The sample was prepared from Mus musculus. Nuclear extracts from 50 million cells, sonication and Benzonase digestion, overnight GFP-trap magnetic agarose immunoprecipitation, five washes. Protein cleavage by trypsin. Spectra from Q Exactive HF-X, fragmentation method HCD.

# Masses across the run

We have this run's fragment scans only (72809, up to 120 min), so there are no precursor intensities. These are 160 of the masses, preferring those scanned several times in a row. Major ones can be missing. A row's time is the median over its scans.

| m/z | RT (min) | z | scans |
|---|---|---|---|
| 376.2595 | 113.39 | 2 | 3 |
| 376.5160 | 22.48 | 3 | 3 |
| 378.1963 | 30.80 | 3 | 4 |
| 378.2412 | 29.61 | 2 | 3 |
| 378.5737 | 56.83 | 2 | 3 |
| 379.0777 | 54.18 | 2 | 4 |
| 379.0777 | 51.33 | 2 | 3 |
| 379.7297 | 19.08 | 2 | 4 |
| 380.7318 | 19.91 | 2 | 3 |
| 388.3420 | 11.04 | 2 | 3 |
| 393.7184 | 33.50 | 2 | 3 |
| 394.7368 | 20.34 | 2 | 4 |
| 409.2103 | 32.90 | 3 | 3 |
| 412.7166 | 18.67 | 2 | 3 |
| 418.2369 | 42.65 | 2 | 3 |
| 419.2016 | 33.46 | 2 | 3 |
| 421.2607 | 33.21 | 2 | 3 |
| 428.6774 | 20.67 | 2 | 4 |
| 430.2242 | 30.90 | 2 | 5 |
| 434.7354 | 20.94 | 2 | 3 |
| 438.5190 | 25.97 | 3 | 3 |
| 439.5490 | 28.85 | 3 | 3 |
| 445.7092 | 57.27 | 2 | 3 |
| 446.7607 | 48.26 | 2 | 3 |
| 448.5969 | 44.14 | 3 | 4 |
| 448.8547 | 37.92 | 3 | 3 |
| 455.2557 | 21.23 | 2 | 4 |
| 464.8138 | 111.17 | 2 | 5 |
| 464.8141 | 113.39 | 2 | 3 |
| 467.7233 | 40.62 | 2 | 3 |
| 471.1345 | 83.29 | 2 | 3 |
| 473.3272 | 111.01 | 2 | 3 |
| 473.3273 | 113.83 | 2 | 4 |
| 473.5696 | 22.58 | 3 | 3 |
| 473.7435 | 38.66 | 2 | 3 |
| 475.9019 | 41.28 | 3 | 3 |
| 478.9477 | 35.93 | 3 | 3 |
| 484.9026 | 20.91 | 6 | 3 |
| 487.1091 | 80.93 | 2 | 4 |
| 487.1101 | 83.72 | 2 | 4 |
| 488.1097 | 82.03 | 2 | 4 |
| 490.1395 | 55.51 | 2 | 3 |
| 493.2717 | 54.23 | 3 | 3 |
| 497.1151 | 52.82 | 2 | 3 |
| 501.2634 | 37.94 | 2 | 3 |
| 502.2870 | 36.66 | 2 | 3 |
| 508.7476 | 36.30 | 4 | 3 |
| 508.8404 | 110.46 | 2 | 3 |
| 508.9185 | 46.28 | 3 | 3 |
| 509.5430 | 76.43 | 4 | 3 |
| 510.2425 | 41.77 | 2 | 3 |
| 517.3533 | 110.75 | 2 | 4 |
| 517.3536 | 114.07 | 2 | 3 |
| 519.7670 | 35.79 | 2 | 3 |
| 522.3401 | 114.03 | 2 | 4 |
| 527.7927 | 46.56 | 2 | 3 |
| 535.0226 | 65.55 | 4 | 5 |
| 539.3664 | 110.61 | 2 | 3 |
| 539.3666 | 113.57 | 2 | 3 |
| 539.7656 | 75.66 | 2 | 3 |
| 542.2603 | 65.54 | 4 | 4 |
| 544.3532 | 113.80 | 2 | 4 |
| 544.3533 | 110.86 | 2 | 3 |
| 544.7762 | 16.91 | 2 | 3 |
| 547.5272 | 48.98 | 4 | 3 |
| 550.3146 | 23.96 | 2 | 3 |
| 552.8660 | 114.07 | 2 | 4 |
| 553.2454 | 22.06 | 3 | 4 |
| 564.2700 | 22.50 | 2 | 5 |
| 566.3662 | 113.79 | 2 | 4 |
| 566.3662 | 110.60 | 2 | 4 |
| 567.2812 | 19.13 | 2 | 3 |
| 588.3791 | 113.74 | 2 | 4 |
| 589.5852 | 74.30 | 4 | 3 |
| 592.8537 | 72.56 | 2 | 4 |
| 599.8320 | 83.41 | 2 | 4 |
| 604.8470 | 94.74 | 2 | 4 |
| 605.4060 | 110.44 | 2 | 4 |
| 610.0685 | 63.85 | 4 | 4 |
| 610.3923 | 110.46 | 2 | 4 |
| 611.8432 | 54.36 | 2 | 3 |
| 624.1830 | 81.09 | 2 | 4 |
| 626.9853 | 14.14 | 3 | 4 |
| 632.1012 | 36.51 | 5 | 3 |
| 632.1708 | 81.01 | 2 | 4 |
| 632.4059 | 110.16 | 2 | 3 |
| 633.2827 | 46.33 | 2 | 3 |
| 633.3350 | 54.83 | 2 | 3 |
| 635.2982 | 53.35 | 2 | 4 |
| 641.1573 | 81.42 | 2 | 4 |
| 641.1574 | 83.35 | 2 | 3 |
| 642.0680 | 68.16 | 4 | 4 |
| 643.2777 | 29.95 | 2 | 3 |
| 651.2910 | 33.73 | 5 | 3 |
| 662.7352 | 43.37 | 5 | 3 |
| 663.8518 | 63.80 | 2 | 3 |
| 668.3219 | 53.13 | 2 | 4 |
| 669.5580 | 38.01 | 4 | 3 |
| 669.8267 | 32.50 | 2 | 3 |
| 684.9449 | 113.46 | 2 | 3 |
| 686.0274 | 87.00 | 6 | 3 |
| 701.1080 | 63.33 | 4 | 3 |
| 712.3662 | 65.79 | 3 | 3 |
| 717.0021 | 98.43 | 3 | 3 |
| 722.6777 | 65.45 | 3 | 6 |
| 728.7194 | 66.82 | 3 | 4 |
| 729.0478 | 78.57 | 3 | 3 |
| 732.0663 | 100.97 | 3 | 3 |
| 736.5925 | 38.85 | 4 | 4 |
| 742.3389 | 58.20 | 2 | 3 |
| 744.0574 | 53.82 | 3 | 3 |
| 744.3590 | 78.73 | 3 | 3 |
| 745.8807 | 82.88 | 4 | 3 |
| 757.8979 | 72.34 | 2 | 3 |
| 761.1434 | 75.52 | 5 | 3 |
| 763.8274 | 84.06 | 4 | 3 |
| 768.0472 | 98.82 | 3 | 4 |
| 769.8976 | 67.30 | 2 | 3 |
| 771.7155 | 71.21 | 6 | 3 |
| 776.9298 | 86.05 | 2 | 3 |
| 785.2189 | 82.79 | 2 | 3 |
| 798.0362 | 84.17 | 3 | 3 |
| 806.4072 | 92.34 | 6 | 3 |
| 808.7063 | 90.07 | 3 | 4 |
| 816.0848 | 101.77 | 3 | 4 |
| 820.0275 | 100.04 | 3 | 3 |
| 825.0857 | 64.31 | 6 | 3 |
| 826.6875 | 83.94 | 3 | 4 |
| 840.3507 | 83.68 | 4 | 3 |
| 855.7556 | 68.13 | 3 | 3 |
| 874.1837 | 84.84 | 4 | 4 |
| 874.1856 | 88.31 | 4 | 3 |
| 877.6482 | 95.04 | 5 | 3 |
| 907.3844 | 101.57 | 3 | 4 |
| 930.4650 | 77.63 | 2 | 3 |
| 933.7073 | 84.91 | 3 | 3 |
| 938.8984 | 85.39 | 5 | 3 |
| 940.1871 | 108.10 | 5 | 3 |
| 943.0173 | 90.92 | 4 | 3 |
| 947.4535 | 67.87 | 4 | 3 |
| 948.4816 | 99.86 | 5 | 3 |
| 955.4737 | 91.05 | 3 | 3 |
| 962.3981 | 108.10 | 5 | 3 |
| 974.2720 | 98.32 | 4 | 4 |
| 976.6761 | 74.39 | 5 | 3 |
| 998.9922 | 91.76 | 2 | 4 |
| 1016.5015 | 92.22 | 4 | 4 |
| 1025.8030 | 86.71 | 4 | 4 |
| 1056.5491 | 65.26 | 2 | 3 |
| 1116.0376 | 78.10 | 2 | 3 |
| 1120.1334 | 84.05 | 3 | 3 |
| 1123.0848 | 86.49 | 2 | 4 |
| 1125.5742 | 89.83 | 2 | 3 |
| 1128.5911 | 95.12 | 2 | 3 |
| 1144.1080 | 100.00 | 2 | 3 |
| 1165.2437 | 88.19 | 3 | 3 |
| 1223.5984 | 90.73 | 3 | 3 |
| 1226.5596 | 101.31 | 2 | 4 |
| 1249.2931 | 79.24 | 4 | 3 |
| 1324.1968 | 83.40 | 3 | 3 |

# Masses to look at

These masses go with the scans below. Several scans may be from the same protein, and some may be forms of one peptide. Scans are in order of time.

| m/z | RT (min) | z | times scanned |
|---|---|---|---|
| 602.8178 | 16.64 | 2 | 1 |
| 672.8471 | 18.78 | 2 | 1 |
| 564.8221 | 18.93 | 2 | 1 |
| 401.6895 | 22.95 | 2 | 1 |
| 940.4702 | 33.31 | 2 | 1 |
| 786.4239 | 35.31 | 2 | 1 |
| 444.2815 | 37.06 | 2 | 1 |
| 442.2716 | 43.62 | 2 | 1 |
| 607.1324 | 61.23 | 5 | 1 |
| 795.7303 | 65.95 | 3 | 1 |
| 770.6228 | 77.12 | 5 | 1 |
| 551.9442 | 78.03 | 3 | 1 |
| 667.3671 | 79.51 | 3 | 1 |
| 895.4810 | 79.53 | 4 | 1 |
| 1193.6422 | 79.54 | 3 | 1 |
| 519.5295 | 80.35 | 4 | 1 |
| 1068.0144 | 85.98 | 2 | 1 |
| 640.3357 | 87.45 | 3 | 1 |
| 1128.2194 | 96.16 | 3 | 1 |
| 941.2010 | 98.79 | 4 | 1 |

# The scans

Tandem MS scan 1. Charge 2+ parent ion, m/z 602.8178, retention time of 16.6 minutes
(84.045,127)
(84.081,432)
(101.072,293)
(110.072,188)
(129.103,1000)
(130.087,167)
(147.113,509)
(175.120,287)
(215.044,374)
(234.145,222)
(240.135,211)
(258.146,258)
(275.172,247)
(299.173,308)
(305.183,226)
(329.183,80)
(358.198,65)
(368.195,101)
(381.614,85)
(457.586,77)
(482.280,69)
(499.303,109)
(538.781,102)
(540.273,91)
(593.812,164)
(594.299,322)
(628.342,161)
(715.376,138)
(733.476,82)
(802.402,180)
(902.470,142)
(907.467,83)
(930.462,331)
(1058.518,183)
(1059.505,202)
Fragment matches:
- y1, 147.113
- y2, 275.172
- b4, 499.303
- b5, 628.342
- b6, 715.376
- b7, 802.402
- b8, 930.462
- b9, 1058.518
- y1-H2O, 129.103
- y1-NH3, 130.087
- y2-NH3, 258.146
- b4-NH3, 482.280
- a8, 902.470
- parent-H2O^2, 593.812
- parent-NH3^2, 594.299
- imm. E-H2O, 84.045
- imm. K-NH3, 84.081
- imm. Q, 101.072
Candidate sequences:
1. TRLQESSQQK | 99%

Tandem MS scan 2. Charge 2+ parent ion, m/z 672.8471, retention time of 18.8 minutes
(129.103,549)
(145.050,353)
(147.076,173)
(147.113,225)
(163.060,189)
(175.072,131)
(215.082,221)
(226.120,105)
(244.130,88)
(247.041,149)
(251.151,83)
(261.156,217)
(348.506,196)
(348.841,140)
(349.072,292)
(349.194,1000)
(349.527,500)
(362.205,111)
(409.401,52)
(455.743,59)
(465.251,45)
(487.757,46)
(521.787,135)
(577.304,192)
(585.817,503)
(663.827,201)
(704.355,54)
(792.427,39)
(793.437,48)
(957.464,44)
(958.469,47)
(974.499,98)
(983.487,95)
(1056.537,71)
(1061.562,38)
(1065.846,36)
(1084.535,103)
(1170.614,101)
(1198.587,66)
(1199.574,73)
Fragment matches:
- y1, 147.113
- y2, 261.156
- y3, 362.205
- y7, 704.355
- y9, 974.499
- y9^2, 487.757
- y11, 1170.614
- y11^2, 585.817
- b2, 175.072
- b10, 983.487
- b11, 1084.535
- b12, 1198.587
- y1-H2O, 129.103
- y9-NH3, 957.464
- y10-NH3, 1056.537
- y11-NH3^2, 577.304
- a2, 147.076
- a3, 244.130
- y9-NH3 iso1, 958.469
Candidate sequences:
1. SSPVNRPSSATNK | 99%

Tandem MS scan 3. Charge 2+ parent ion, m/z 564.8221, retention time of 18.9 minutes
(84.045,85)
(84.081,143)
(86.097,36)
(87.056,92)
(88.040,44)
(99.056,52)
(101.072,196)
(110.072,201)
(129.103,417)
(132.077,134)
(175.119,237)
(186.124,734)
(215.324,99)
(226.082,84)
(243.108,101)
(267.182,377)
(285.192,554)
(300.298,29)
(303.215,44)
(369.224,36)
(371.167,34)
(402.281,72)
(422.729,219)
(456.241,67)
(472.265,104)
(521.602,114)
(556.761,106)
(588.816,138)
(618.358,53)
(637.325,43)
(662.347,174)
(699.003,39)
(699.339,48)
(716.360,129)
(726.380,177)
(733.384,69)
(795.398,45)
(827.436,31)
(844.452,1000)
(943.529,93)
Fragment matches:
- y2, 303.215
- y3, 402.281
- y5, 618.358
- y7, 844.452
- y7^2, 422.729
- y8, 943.529
- y8^2, 472.265
- b2, 186.124
- b3, 285.192
- y1-H2O, 129.103
- y7-NH3, 827.436
- b3-H2O, 267.182
- imm. E-H2O, 84.045
- imm. K-NH3, 84.081
Candidate sequences:
1. GKVPEESVRK | 99%

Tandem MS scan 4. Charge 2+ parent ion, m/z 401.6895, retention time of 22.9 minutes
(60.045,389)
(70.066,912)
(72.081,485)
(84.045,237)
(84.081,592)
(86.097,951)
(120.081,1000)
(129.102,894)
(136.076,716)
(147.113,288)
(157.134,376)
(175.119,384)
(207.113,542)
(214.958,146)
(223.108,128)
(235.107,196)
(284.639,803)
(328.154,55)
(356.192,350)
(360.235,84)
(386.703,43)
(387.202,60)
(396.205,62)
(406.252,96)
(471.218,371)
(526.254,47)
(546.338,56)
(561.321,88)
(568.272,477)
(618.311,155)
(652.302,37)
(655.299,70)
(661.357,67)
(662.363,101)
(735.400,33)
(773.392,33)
Fragment matches:
- y3, 356.192
- y4, 471.218
- y5, 568.272
- y5^2, 284.639
- y6, 655.299
- y6^2, 328.154
- b2, 235.107
- a2, 207.113
- imm. S, 60.045
- imm. P, 70.066
- imm. F, 120.081
Candidate sequences:
1. FSPDGNR(+10.01) | 95%

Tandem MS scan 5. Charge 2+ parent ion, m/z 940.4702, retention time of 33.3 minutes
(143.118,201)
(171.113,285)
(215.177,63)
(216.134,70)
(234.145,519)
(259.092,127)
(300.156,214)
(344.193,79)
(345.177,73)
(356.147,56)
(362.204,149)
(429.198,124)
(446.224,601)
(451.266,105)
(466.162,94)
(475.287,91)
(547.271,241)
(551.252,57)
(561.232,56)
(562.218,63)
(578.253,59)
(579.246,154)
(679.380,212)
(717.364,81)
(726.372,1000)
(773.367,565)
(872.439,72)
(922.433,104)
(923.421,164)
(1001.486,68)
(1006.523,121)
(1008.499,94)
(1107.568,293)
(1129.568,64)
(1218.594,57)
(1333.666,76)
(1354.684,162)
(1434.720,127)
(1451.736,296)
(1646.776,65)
Fragment matches:
- y2, 234.145
- y4, 446.224
- y5, 547.271
- y7, 773.367
- y8, 872.439
- y9, 1001.486
- y10, 1129.568
- y12, 1354.684
- y13, 1451.736
- y13^2, 726.372
- b2, 171.113
- b3, 300.156
- b4, 429.198
- b9, 1008.499
- b10, 1107.568
- b12, 1333.666
- b13, 1434.720
- b15, 1646.776
- y2-H2O, 216.134
- y13-H2O^2, 717.364
- a2, 143.118
- int. EE, 259.092
- int. EEP, 356.147
- int. PPQK, 451.266
- int. PPQKEV, 679.380
Candidate sequences:
1. AVEEPPQKEVPETPDSK | 99%

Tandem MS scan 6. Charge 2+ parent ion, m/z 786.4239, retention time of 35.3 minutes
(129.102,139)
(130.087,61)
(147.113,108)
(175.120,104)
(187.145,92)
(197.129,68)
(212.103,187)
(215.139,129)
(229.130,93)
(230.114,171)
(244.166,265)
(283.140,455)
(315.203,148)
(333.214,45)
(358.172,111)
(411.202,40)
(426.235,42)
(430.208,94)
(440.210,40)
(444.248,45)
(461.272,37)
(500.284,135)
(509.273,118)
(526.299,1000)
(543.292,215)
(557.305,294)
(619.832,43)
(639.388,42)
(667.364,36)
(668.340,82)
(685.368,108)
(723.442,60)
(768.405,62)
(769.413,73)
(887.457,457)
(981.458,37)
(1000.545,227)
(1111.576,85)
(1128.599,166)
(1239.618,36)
Fragment matches:
- y1, 147.113
- y4, 500.284
- y5, 557.305
- y6, 685.368
- y8, 887.457
- y9, 1000.545
- y10, 1128.599
- b2, 215.139
- b4, 444.248
- y1-H2O, 129.102
- y1-NH3, 130.087
- y6-NH3, 668.340
- y7-H2O, 768.405
- y10-NH3, 1111.576
- y11-H2O^2, 619.832
- b2-H2O, 197.129
- b4-H2O, 426.235
- b7-NH3, 769.413
- a2, 187.145
- int. TQ-H2O, 212.103
- int. TQ, 230.114
- int. QGP, 283.140
- int. TQQ, 358.172
- int. QGPQ, 411.202
Candidate sequences:
1. LTTQQITTQGPQQK | 99%

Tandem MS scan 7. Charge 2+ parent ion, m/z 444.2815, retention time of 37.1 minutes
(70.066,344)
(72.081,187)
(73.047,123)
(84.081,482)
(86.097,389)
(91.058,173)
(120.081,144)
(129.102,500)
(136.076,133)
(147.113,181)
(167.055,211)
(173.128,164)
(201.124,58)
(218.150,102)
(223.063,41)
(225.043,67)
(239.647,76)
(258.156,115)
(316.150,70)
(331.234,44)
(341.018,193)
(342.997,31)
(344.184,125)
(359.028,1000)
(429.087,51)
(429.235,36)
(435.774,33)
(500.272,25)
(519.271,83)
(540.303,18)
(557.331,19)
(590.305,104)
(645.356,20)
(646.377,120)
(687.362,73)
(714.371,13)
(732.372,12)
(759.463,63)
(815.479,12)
Fragment matches:
- y1, 147.113
- y2, 218.150
- y3, 331.234
- y6, 646.377
- y7, 759.463
- b5, 557.331
- y1-H2O, 129.102
- y2-NH3, 201.124
- b5-NH3, 540.303
- imm. K-NH3, 84.081
- imm. L/I, 86.097
Candidate sequences:
1. KISDILAK | 99%

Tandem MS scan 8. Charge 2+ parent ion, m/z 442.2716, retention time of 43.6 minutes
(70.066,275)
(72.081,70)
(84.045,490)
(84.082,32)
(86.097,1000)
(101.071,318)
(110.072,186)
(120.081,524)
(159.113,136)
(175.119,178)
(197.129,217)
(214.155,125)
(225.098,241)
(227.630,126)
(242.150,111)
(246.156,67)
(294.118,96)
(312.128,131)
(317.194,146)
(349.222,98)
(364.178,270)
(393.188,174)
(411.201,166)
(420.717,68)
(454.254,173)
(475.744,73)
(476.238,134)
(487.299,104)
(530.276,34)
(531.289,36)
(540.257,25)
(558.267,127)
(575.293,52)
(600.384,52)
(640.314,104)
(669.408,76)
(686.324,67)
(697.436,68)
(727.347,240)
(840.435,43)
Fragment matches:
- y1, 175.119
- y2, 246.156
- y4, 487.299
- y5, 600.384
- b2, 197.129
- y6-H2O, 669.408
- imm. P, 70.066
- imm. V, 72.081
- imm. Q-NH3, 84.045
- imm. L/I, 86.097
- imm. Q, 101.071
Candidate sequences:
1. VPSILQAR | 90%
2. SVPLALQR | 10%
Likely co-fragmented peptide: SHSVFQLQISGEHAAR (4+), giving b2 225.098, y3 317.194, b4 411.201, y4 454.254, b5 558.267, y6 640.314, b6 686.324, y7 727.347, y8 840.435

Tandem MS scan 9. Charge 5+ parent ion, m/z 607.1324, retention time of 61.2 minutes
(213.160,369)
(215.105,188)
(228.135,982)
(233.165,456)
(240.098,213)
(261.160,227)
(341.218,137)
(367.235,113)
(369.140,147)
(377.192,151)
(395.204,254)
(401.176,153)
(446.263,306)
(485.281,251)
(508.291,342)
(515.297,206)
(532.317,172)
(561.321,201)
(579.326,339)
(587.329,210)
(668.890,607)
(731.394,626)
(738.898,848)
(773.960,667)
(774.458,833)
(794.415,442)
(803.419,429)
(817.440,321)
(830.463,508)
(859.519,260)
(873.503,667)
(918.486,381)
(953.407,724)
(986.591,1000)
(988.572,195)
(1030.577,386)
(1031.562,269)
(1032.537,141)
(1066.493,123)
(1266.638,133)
Fragment matches:
- y9^2, 515.297
- y12^2, 668.890
- y12^3, 446.263
- y14^2, 773.960
- b4, 395.204
- b5, 508.291
- b6, 579.326
- b4-H2O, 377.192
- b6-H2O, 561.321
- int. IQV, 341.218
- y14^2 iso1, 774.458
Candidate sequences:
1. HASVLAESGINYDKPLPPIQVASLRAER | 60%

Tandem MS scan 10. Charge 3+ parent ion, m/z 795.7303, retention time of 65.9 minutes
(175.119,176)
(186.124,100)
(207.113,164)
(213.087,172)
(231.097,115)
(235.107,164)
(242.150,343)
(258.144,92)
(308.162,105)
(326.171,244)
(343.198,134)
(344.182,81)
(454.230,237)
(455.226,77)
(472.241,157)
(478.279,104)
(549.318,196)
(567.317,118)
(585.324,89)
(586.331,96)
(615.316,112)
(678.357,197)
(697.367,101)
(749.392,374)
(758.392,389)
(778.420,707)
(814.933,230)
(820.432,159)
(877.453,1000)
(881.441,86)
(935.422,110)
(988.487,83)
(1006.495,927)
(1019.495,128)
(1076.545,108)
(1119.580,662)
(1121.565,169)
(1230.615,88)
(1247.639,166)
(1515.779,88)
Fragment matches:
- y1, 175.119
- y9, 1121.565
- y16^2, 1019.495
- b2, 235.107
- a2, 207.113
Candidate sequences:
1. YALNYLELFHTTTEQEKER | 60%
Likely co-fragmented peptide: ETLQLEGAAEAGFVR (2+), giving b2 231.097, b3 344.182, b4 472.241, y4 478.279, y5 549.318, b5 585.324, y6 678.357, y7 749.392, y8 820.432, y9 877.453, y10 1006.495, y11 1119.580, y12 1247.639

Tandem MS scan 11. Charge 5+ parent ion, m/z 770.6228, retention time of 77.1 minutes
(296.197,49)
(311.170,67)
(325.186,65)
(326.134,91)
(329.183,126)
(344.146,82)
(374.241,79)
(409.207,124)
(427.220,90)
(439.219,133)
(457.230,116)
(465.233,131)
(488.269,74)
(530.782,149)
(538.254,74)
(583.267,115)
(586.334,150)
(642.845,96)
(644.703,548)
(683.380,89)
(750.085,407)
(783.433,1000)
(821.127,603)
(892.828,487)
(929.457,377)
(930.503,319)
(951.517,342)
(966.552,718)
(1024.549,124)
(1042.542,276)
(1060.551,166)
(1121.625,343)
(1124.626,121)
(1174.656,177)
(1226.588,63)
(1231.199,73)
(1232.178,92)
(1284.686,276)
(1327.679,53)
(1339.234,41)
Fragment matches:
- y3, 374.241
- y17^2, 966.552
- y17^3, 644.703
- y21^2, 1174.656
- y21^3, 783.433
- y22^2, 1231.199
- y22^3, 821.127
- y24^3, 892.828
- b10, 1060.551
- b3-H2O, 325.186
- b4-NH3, 427.220
- b9-H2O, 929.457
- b10-H2O, 1042.542
- int. LSQ-H2O, 311.170
- int. LSQ, 329.183
Candidate sequences:
1. QTITESSSLLLSQLTSLDPQGPPRRPPPHILDQVK | 60%

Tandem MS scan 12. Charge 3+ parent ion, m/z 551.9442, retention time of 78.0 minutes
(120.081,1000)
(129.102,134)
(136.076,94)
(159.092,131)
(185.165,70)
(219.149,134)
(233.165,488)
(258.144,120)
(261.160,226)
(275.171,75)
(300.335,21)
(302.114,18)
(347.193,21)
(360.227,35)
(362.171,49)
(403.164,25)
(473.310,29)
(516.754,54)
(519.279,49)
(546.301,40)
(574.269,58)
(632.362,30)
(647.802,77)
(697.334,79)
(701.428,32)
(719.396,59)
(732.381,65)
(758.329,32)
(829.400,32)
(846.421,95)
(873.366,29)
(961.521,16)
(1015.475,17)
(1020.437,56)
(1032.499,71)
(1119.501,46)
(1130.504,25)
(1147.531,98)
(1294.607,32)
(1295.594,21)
Fragment matches:
- y2, 275.171
- y4, 546.301
- y5, 732.381
- y6, 846.421
- y7, 1032.499
- y7^2, 516.754
- y8, 1147.531
- y8^2, 574.269
- y9, 1294.607
- y9^2, 647.802
- y10^2, 697.334
- b2, 261.160
- b3, 360.227
- y1-H2O, 129.102
- y2-NH3, 258.144
- y6-NH3, 829.400
- y7-NH3, 1015.475
- y8-NH3, 1130.504
- a2, 233.165
- int. DW, 302.114
- int. VFD, 362.171
- imm. F, 120.081
- imm. W, 159.092
Candidate sequences:
1. FLVFDWNWRDQK | 99%

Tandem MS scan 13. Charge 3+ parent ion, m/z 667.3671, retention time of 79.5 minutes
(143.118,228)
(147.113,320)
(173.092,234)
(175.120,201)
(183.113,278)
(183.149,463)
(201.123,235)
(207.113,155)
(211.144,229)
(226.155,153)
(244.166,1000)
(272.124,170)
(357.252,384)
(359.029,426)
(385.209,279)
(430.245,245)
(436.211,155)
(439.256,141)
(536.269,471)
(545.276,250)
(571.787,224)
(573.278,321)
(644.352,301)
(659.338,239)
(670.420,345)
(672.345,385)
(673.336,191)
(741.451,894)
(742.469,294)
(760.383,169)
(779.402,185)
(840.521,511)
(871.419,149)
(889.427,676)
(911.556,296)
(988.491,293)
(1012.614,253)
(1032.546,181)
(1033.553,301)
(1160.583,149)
Fragment matches:
- y1, 147.113
- y2, 244.166
- y3, 357.252
- y6, 670.420
- y7, 741.451
- y8, 840.521
- y9, 911.556
- y10, 1012.614
- b6, 659.338
- b7, 760.383
- b8, 889.427
- b9, 988.491
- b10^2, 545.276
- b11, 1160.583
- y2-H2O, 226.155
- b4-H2O^2, 207.113
- b8-H2O, 871.419
- b8-H2O^2, 436.211
- b10-H2O^2, 536.269
- b11-H2O^2, 571.787
- int. TA, 173.092
- int. VT-H2O, 183.113
- int. LP-CO, 183.149
- int. VT, 201.123
- int. LP, 211.144
- int. AEA, 272.124
- int. AEAI, 385.209
Candidate sequences:
1. SNTKDITEVTAVAEAILPK | 99%

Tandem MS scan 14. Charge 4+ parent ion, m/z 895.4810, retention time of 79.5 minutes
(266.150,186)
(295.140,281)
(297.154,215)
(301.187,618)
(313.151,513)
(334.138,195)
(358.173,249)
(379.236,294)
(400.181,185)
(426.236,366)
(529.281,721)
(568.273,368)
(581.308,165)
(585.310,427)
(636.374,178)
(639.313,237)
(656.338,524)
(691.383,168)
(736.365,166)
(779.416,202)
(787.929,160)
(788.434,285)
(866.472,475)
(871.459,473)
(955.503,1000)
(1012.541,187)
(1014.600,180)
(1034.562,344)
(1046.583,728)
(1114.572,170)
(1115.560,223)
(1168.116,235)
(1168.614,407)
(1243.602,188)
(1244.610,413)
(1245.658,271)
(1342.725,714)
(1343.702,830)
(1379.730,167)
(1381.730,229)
Fragment matches:
- y3, 301.187
- y5, 529.281
- y10, 1046.583
- y13, 1342.725
- y15^2, 779.416
- y17^2, 871.459
- y17^3, 581.308
- y19^2, 955.503
- y23^2, 1168.116
- b3, 358.173
- b6, 656.338
- b8, 866.472
- b10, 1034.562
- b5-NH3, 568.273
- b6-NH3, 639.313
- b7-NH3, 736.365
- int. PAP, 266.150
- int. PSQ-H2O, 295.140
- int. QPA, 297.154
- int. PSQ, 313.151
- int. APIP, 379.236
- int. PSSQ, 400.181
- int. LPSQ, 426.236
- int. PLPSQL, 636.374
- y23^2 iso1, 1168.614
Candidate sequences:
1. TQQLNAPIPAPLPSQLPAPSSQPAQPALHVPMPGK | 90%

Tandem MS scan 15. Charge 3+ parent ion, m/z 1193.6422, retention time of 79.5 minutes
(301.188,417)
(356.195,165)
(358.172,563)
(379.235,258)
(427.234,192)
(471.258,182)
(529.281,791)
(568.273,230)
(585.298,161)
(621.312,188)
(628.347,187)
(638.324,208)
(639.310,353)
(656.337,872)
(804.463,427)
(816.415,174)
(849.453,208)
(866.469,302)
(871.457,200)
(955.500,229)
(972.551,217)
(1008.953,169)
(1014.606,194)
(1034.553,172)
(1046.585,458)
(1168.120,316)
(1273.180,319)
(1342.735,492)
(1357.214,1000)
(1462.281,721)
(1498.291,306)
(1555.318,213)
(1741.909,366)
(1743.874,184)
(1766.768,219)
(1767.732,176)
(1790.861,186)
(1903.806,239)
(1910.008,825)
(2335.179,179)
The same neutral mass as scan 14, in a different charge state and at about the same time. The peaks in common include that scan's b10, y3, y5, y10, y13, y17^2, y19^2 and y23^2.
Fragment matches:
- y3, 301.188
- y5, 529.281
- y6, 628.347
- y10, 1046.585
- y13, 1342.735
- y17, 1741.909
- y17^2, 871.457
- y19, 1910.008
- y19^2, 955.500
- y23, 2335.179
- y23^2, 1168.120
- y25^2, 1273.180
- y27^2, 1357.214
- y29^2, 1462.281
- b3, 358.172
- b4, 471.258
- b5, 585.298
- b6, 656.337
- b8, 866.469
- b10, 1034.553
- b5-NH3, 568.273
- b6-H2O, 638.324
- b6-NH3, 639.310
- b8-NH3, 849.453
- int. QLN, 356.195
- int. APIP, 379.235
Candidate sequences:
1. TQQLNAPIPAPLPSQLPAPSSQPAQPALHVPMPGK | 90%

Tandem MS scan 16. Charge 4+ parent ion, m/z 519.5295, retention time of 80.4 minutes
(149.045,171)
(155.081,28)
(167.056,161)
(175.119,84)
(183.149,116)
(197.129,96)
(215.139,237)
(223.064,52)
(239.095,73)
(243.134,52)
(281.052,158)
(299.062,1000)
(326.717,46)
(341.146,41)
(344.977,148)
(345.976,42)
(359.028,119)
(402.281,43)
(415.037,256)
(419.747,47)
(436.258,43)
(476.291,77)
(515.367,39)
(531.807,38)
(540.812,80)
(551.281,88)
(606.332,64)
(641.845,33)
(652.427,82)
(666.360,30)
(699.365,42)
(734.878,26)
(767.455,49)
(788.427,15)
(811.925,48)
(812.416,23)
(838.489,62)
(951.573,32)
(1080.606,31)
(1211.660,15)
Fragment matches:
- y1, 175.119
- y3, 402.281
- y4, 515.367
- y5, 652.427
- y5^2, 326.717
- y6, 767.455
- y7, 838.489
- y7^2, 419.747
- y8, 951.573
- y8^2, 476.291
- y9^2, 540.812
- y10, 1211.660
- y10^2, 606.332
- y11^2, 641.845
- y12^2, 699.365
- y13^2, 734.878
- y15^2, 811.925
- b2, 243.134
- y9-H2O^2, 531.807
- a2, 215.139
- int. GPAD, 341.146
- int. PLGPA, 436.258
- int. PLGPAD, 551.281
Candidate sequences:
1. ELPLGPADAMELADHLVKR | 99%

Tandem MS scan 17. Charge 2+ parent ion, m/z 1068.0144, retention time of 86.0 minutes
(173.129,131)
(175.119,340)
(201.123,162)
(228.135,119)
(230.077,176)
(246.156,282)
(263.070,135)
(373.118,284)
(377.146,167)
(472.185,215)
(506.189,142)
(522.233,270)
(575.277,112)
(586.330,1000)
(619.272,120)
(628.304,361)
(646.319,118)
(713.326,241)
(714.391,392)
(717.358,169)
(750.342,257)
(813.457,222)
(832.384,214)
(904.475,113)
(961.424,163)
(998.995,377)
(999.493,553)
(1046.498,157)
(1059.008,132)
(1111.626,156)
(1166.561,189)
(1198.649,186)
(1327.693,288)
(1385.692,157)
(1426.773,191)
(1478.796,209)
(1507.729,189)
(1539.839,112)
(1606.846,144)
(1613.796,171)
Fragment matches:
- y1, 175.119
- y4, 522.233
- y6, 750.342
- y13, 1507.729
- b6, 628.304
- b13, 1385.692
- b15, 1613.796
- parent-H2O^2, 1059.008
Candidate sequences:
1. GRAVEDVLETLSDIDEMSR | 60%

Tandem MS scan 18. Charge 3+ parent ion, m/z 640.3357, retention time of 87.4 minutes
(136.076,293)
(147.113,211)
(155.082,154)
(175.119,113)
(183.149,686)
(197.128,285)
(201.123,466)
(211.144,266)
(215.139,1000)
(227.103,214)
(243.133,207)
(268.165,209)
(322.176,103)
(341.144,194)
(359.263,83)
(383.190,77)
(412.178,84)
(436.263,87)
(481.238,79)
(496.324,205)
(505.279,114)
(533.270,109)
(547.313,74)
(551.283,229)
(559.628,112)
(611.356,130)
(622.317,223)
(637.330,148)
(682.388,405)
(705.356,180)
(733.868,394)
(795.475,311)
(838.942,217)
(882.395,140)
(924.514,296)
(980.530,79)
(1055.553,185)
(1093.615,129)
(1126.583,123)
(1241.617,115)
Relative to scan 16, this peptide measures about 156.10 Da lighter. The peaks in common include scan 16's b2. Shifted by that mass: that scan's y4 to 359.263 (y3 here), y5 to 496.324 (y4 here), y6 to 611.356 (y5 here), y7 to 682.388 (y6 here), y8 to 795.475 (y7 here).
Fragment matches:
- y1, 147.113
- y3, 359.263
- y4, 496.324
- y5, 611.356
- y6, 682.388
- y7, 795.475
- y8, 924.514
- y9, 1055.553
- y10, 1126.583
- y11, 1241.617
- y13^2, 705.356
- y14^2, 733.868
- y16^2, 838.942
- y16^3, 559.628
- b2, 243.133
- b3-H2O, 322.176
- a2, 215.139
- int. GP, 155.082
- int. LP-CO, 183.149
- int. LP, 211.144
- int. PLG, 268.165
- int. GPAD, 341.144
- int. PLGPAD, 551.283
Candidate sequences:
1. ELPLGPADAMELADHLVK | 99%

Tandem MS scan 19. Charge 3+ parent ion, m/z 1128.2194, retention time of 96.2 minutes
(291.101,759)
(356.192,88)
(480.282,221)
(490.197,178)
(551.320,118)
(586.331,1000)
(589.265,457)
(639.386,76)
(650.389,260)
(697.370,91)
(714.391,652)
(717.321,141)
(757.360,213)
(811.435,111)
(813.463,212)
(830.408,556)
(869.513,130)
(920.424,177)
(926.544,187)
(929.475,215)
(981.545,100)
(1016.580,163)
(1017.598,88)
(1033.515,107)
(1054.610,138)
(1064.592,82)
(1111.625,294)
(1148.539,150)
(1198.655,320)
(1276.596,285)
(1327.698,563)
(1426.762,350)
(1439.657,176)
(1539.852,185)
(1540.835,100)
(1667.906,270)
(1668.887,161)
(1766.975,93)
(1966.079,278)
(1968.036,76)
Fragment matches:
- y7, 757.360
- y8, 920.424
- y9, 1033.515
- y10, 1148.539
- y12, 1276.596
- y13, 1439.657
- b7, 650.389
- b10, 981.545
Candidate sequences:
1. AVPPTAIPAYPGVVYQDGFYGADLYGGYAAYR | 90%

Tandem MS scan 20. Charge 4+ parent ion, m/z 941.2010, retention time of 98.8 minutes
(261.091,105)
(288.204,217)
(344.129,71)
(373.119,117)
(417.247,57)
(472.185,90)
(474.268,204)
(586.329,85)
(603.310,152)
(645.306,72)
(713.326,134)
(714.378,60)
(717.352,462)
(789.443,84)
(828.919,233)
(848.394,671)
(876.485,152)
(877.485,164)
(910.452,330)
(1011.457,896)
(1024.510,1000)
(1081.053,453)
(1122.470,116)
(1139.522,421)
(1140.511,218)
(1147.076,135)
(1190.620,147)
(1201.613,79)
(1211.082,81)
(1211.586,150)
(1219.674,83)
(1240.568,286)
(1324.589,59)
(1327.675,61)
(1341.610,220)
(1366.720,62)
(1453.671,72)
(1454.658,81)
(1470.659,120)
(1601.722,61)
Fragment matches:
- y2, 288.204
- y3, 417.247
- y4, 474.268
- y5, 603.310
- y6, 717.352
- y7, 848.394
- y8, 1011.457
- y9, 1139.522
- y10, 1240.568
- y11, 1341.610
- y12, 1470.659
- b10, 1190.620
- b11, 1327.675
- b14^2, 828.919
- b15^2, 910.452
- b17^2, 1024.510
- b18^2, 1081.053
- b20^2, 1211.082
- y11-NH3, 1324.589
- int. ME, 261.091
- b20^2 iso1, 1211.586
Candidate sequences:
1. FAEKEELMLVHSLEYIDLMETTQYMNEGELR | 99%

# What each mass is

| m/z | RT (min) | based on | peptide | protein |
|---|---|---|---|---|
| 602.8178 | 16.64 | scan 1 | TRLQESSQQK | Dnttip2 |
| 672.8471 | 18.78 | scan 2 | SSPVNRPSSATNK | Ep400 |
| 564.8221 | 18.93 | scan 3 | GKVPEESVRK | Hdac6 |
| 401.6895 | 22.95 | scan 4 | FSPDGNR(+10.01) | Wdr1 |
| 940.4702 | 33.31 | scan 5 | AVEEPPQKEVPETPDSK | Htatsf1 |
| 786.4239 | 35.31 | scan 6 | LTTQQITTQGPQQK | Ep400 |
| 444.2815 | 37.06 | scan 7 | KISDILAK | Cmss1 |
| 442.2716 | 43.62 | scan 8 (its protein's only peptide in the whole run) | VPSILQAR | NMDA2C (rests on one peptide) |
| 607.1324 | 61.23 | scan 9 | HASVLAESGINYDKPLPPIQVASLRAER (uncertain) | Ep400, if the peptide is right |
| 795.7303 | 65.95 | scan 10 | YALNYLELFHTTTEQEKER (uncertain) | Ep400, if the peptide is right |
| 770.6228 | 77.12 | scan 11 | QTITESSSLLLSQLTSLDPQGPPRRPPPHILDQVK (uncertain) | Ints1, if the peptide is right |
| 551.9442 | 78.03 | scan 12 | FLVFDWNWRDQK | Cmss1 |
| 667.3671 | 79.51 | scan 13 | SNTKDITEVTAVAEAILPK | Ep400 |
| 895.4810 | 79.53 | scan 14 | TQQLNAPIPAPLPSQLPAPSSQPAQPALHVPMPGK | Ep400 |
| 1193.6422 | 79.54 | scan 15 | TQQLNAPIPAPLPSQLPAPSSQPAQPALHVPMPGK | Ep400 |
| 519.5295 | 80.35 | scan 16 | ELPLGPADAMELADHLVKR | Ints1 |
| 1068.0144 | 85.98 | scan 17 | GRAVEDVLETLSDIDEMSR (uncertain) | Ints1, if the peptide is right |
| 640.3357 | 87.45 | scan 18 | ELPLGPADAMELADHLVK | Ints1 |
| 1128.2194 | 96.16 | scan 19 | AVPPTAIPAYPGVVYQDGFYGADLYGGYAAYR | Rbfox2 |
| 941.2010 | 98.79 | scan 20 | FAEKEELMLVHSLEYIDLMETTQYMNEGELR | Hdac6 |

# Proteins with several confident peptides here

- Scans 2, 6, 13, 14 and 15: 4 peptides of E1A-binding protein p400 (Ep400, Q8CHI8). These scans cover residues 630-664, 720-732, 1051-1069 and 2908-2921 of its 3072 residues. Scans 9 and 10 may belong here too.
- Scans 3 and 20: 2 peptides of Protein deacetylase HDAC6 (Hdac6, Q9Z2V5). These scans cover residues 134-164 and 871-880 of its 1149 residues.
- Scans 7 and 12: 2 peptides of Protein CMSS1 (Cmss1, Q9CZT6). These scans cover residues 74-81 and 229-240 of its 276 residues.
- Scans 16 and 18: 2 peptides of Integrator complex subunit 1 (Ints1, Q6P4S8). These scans cover residues 666-684 of its 2195 residues. Scans 11 and 17 may belong here too.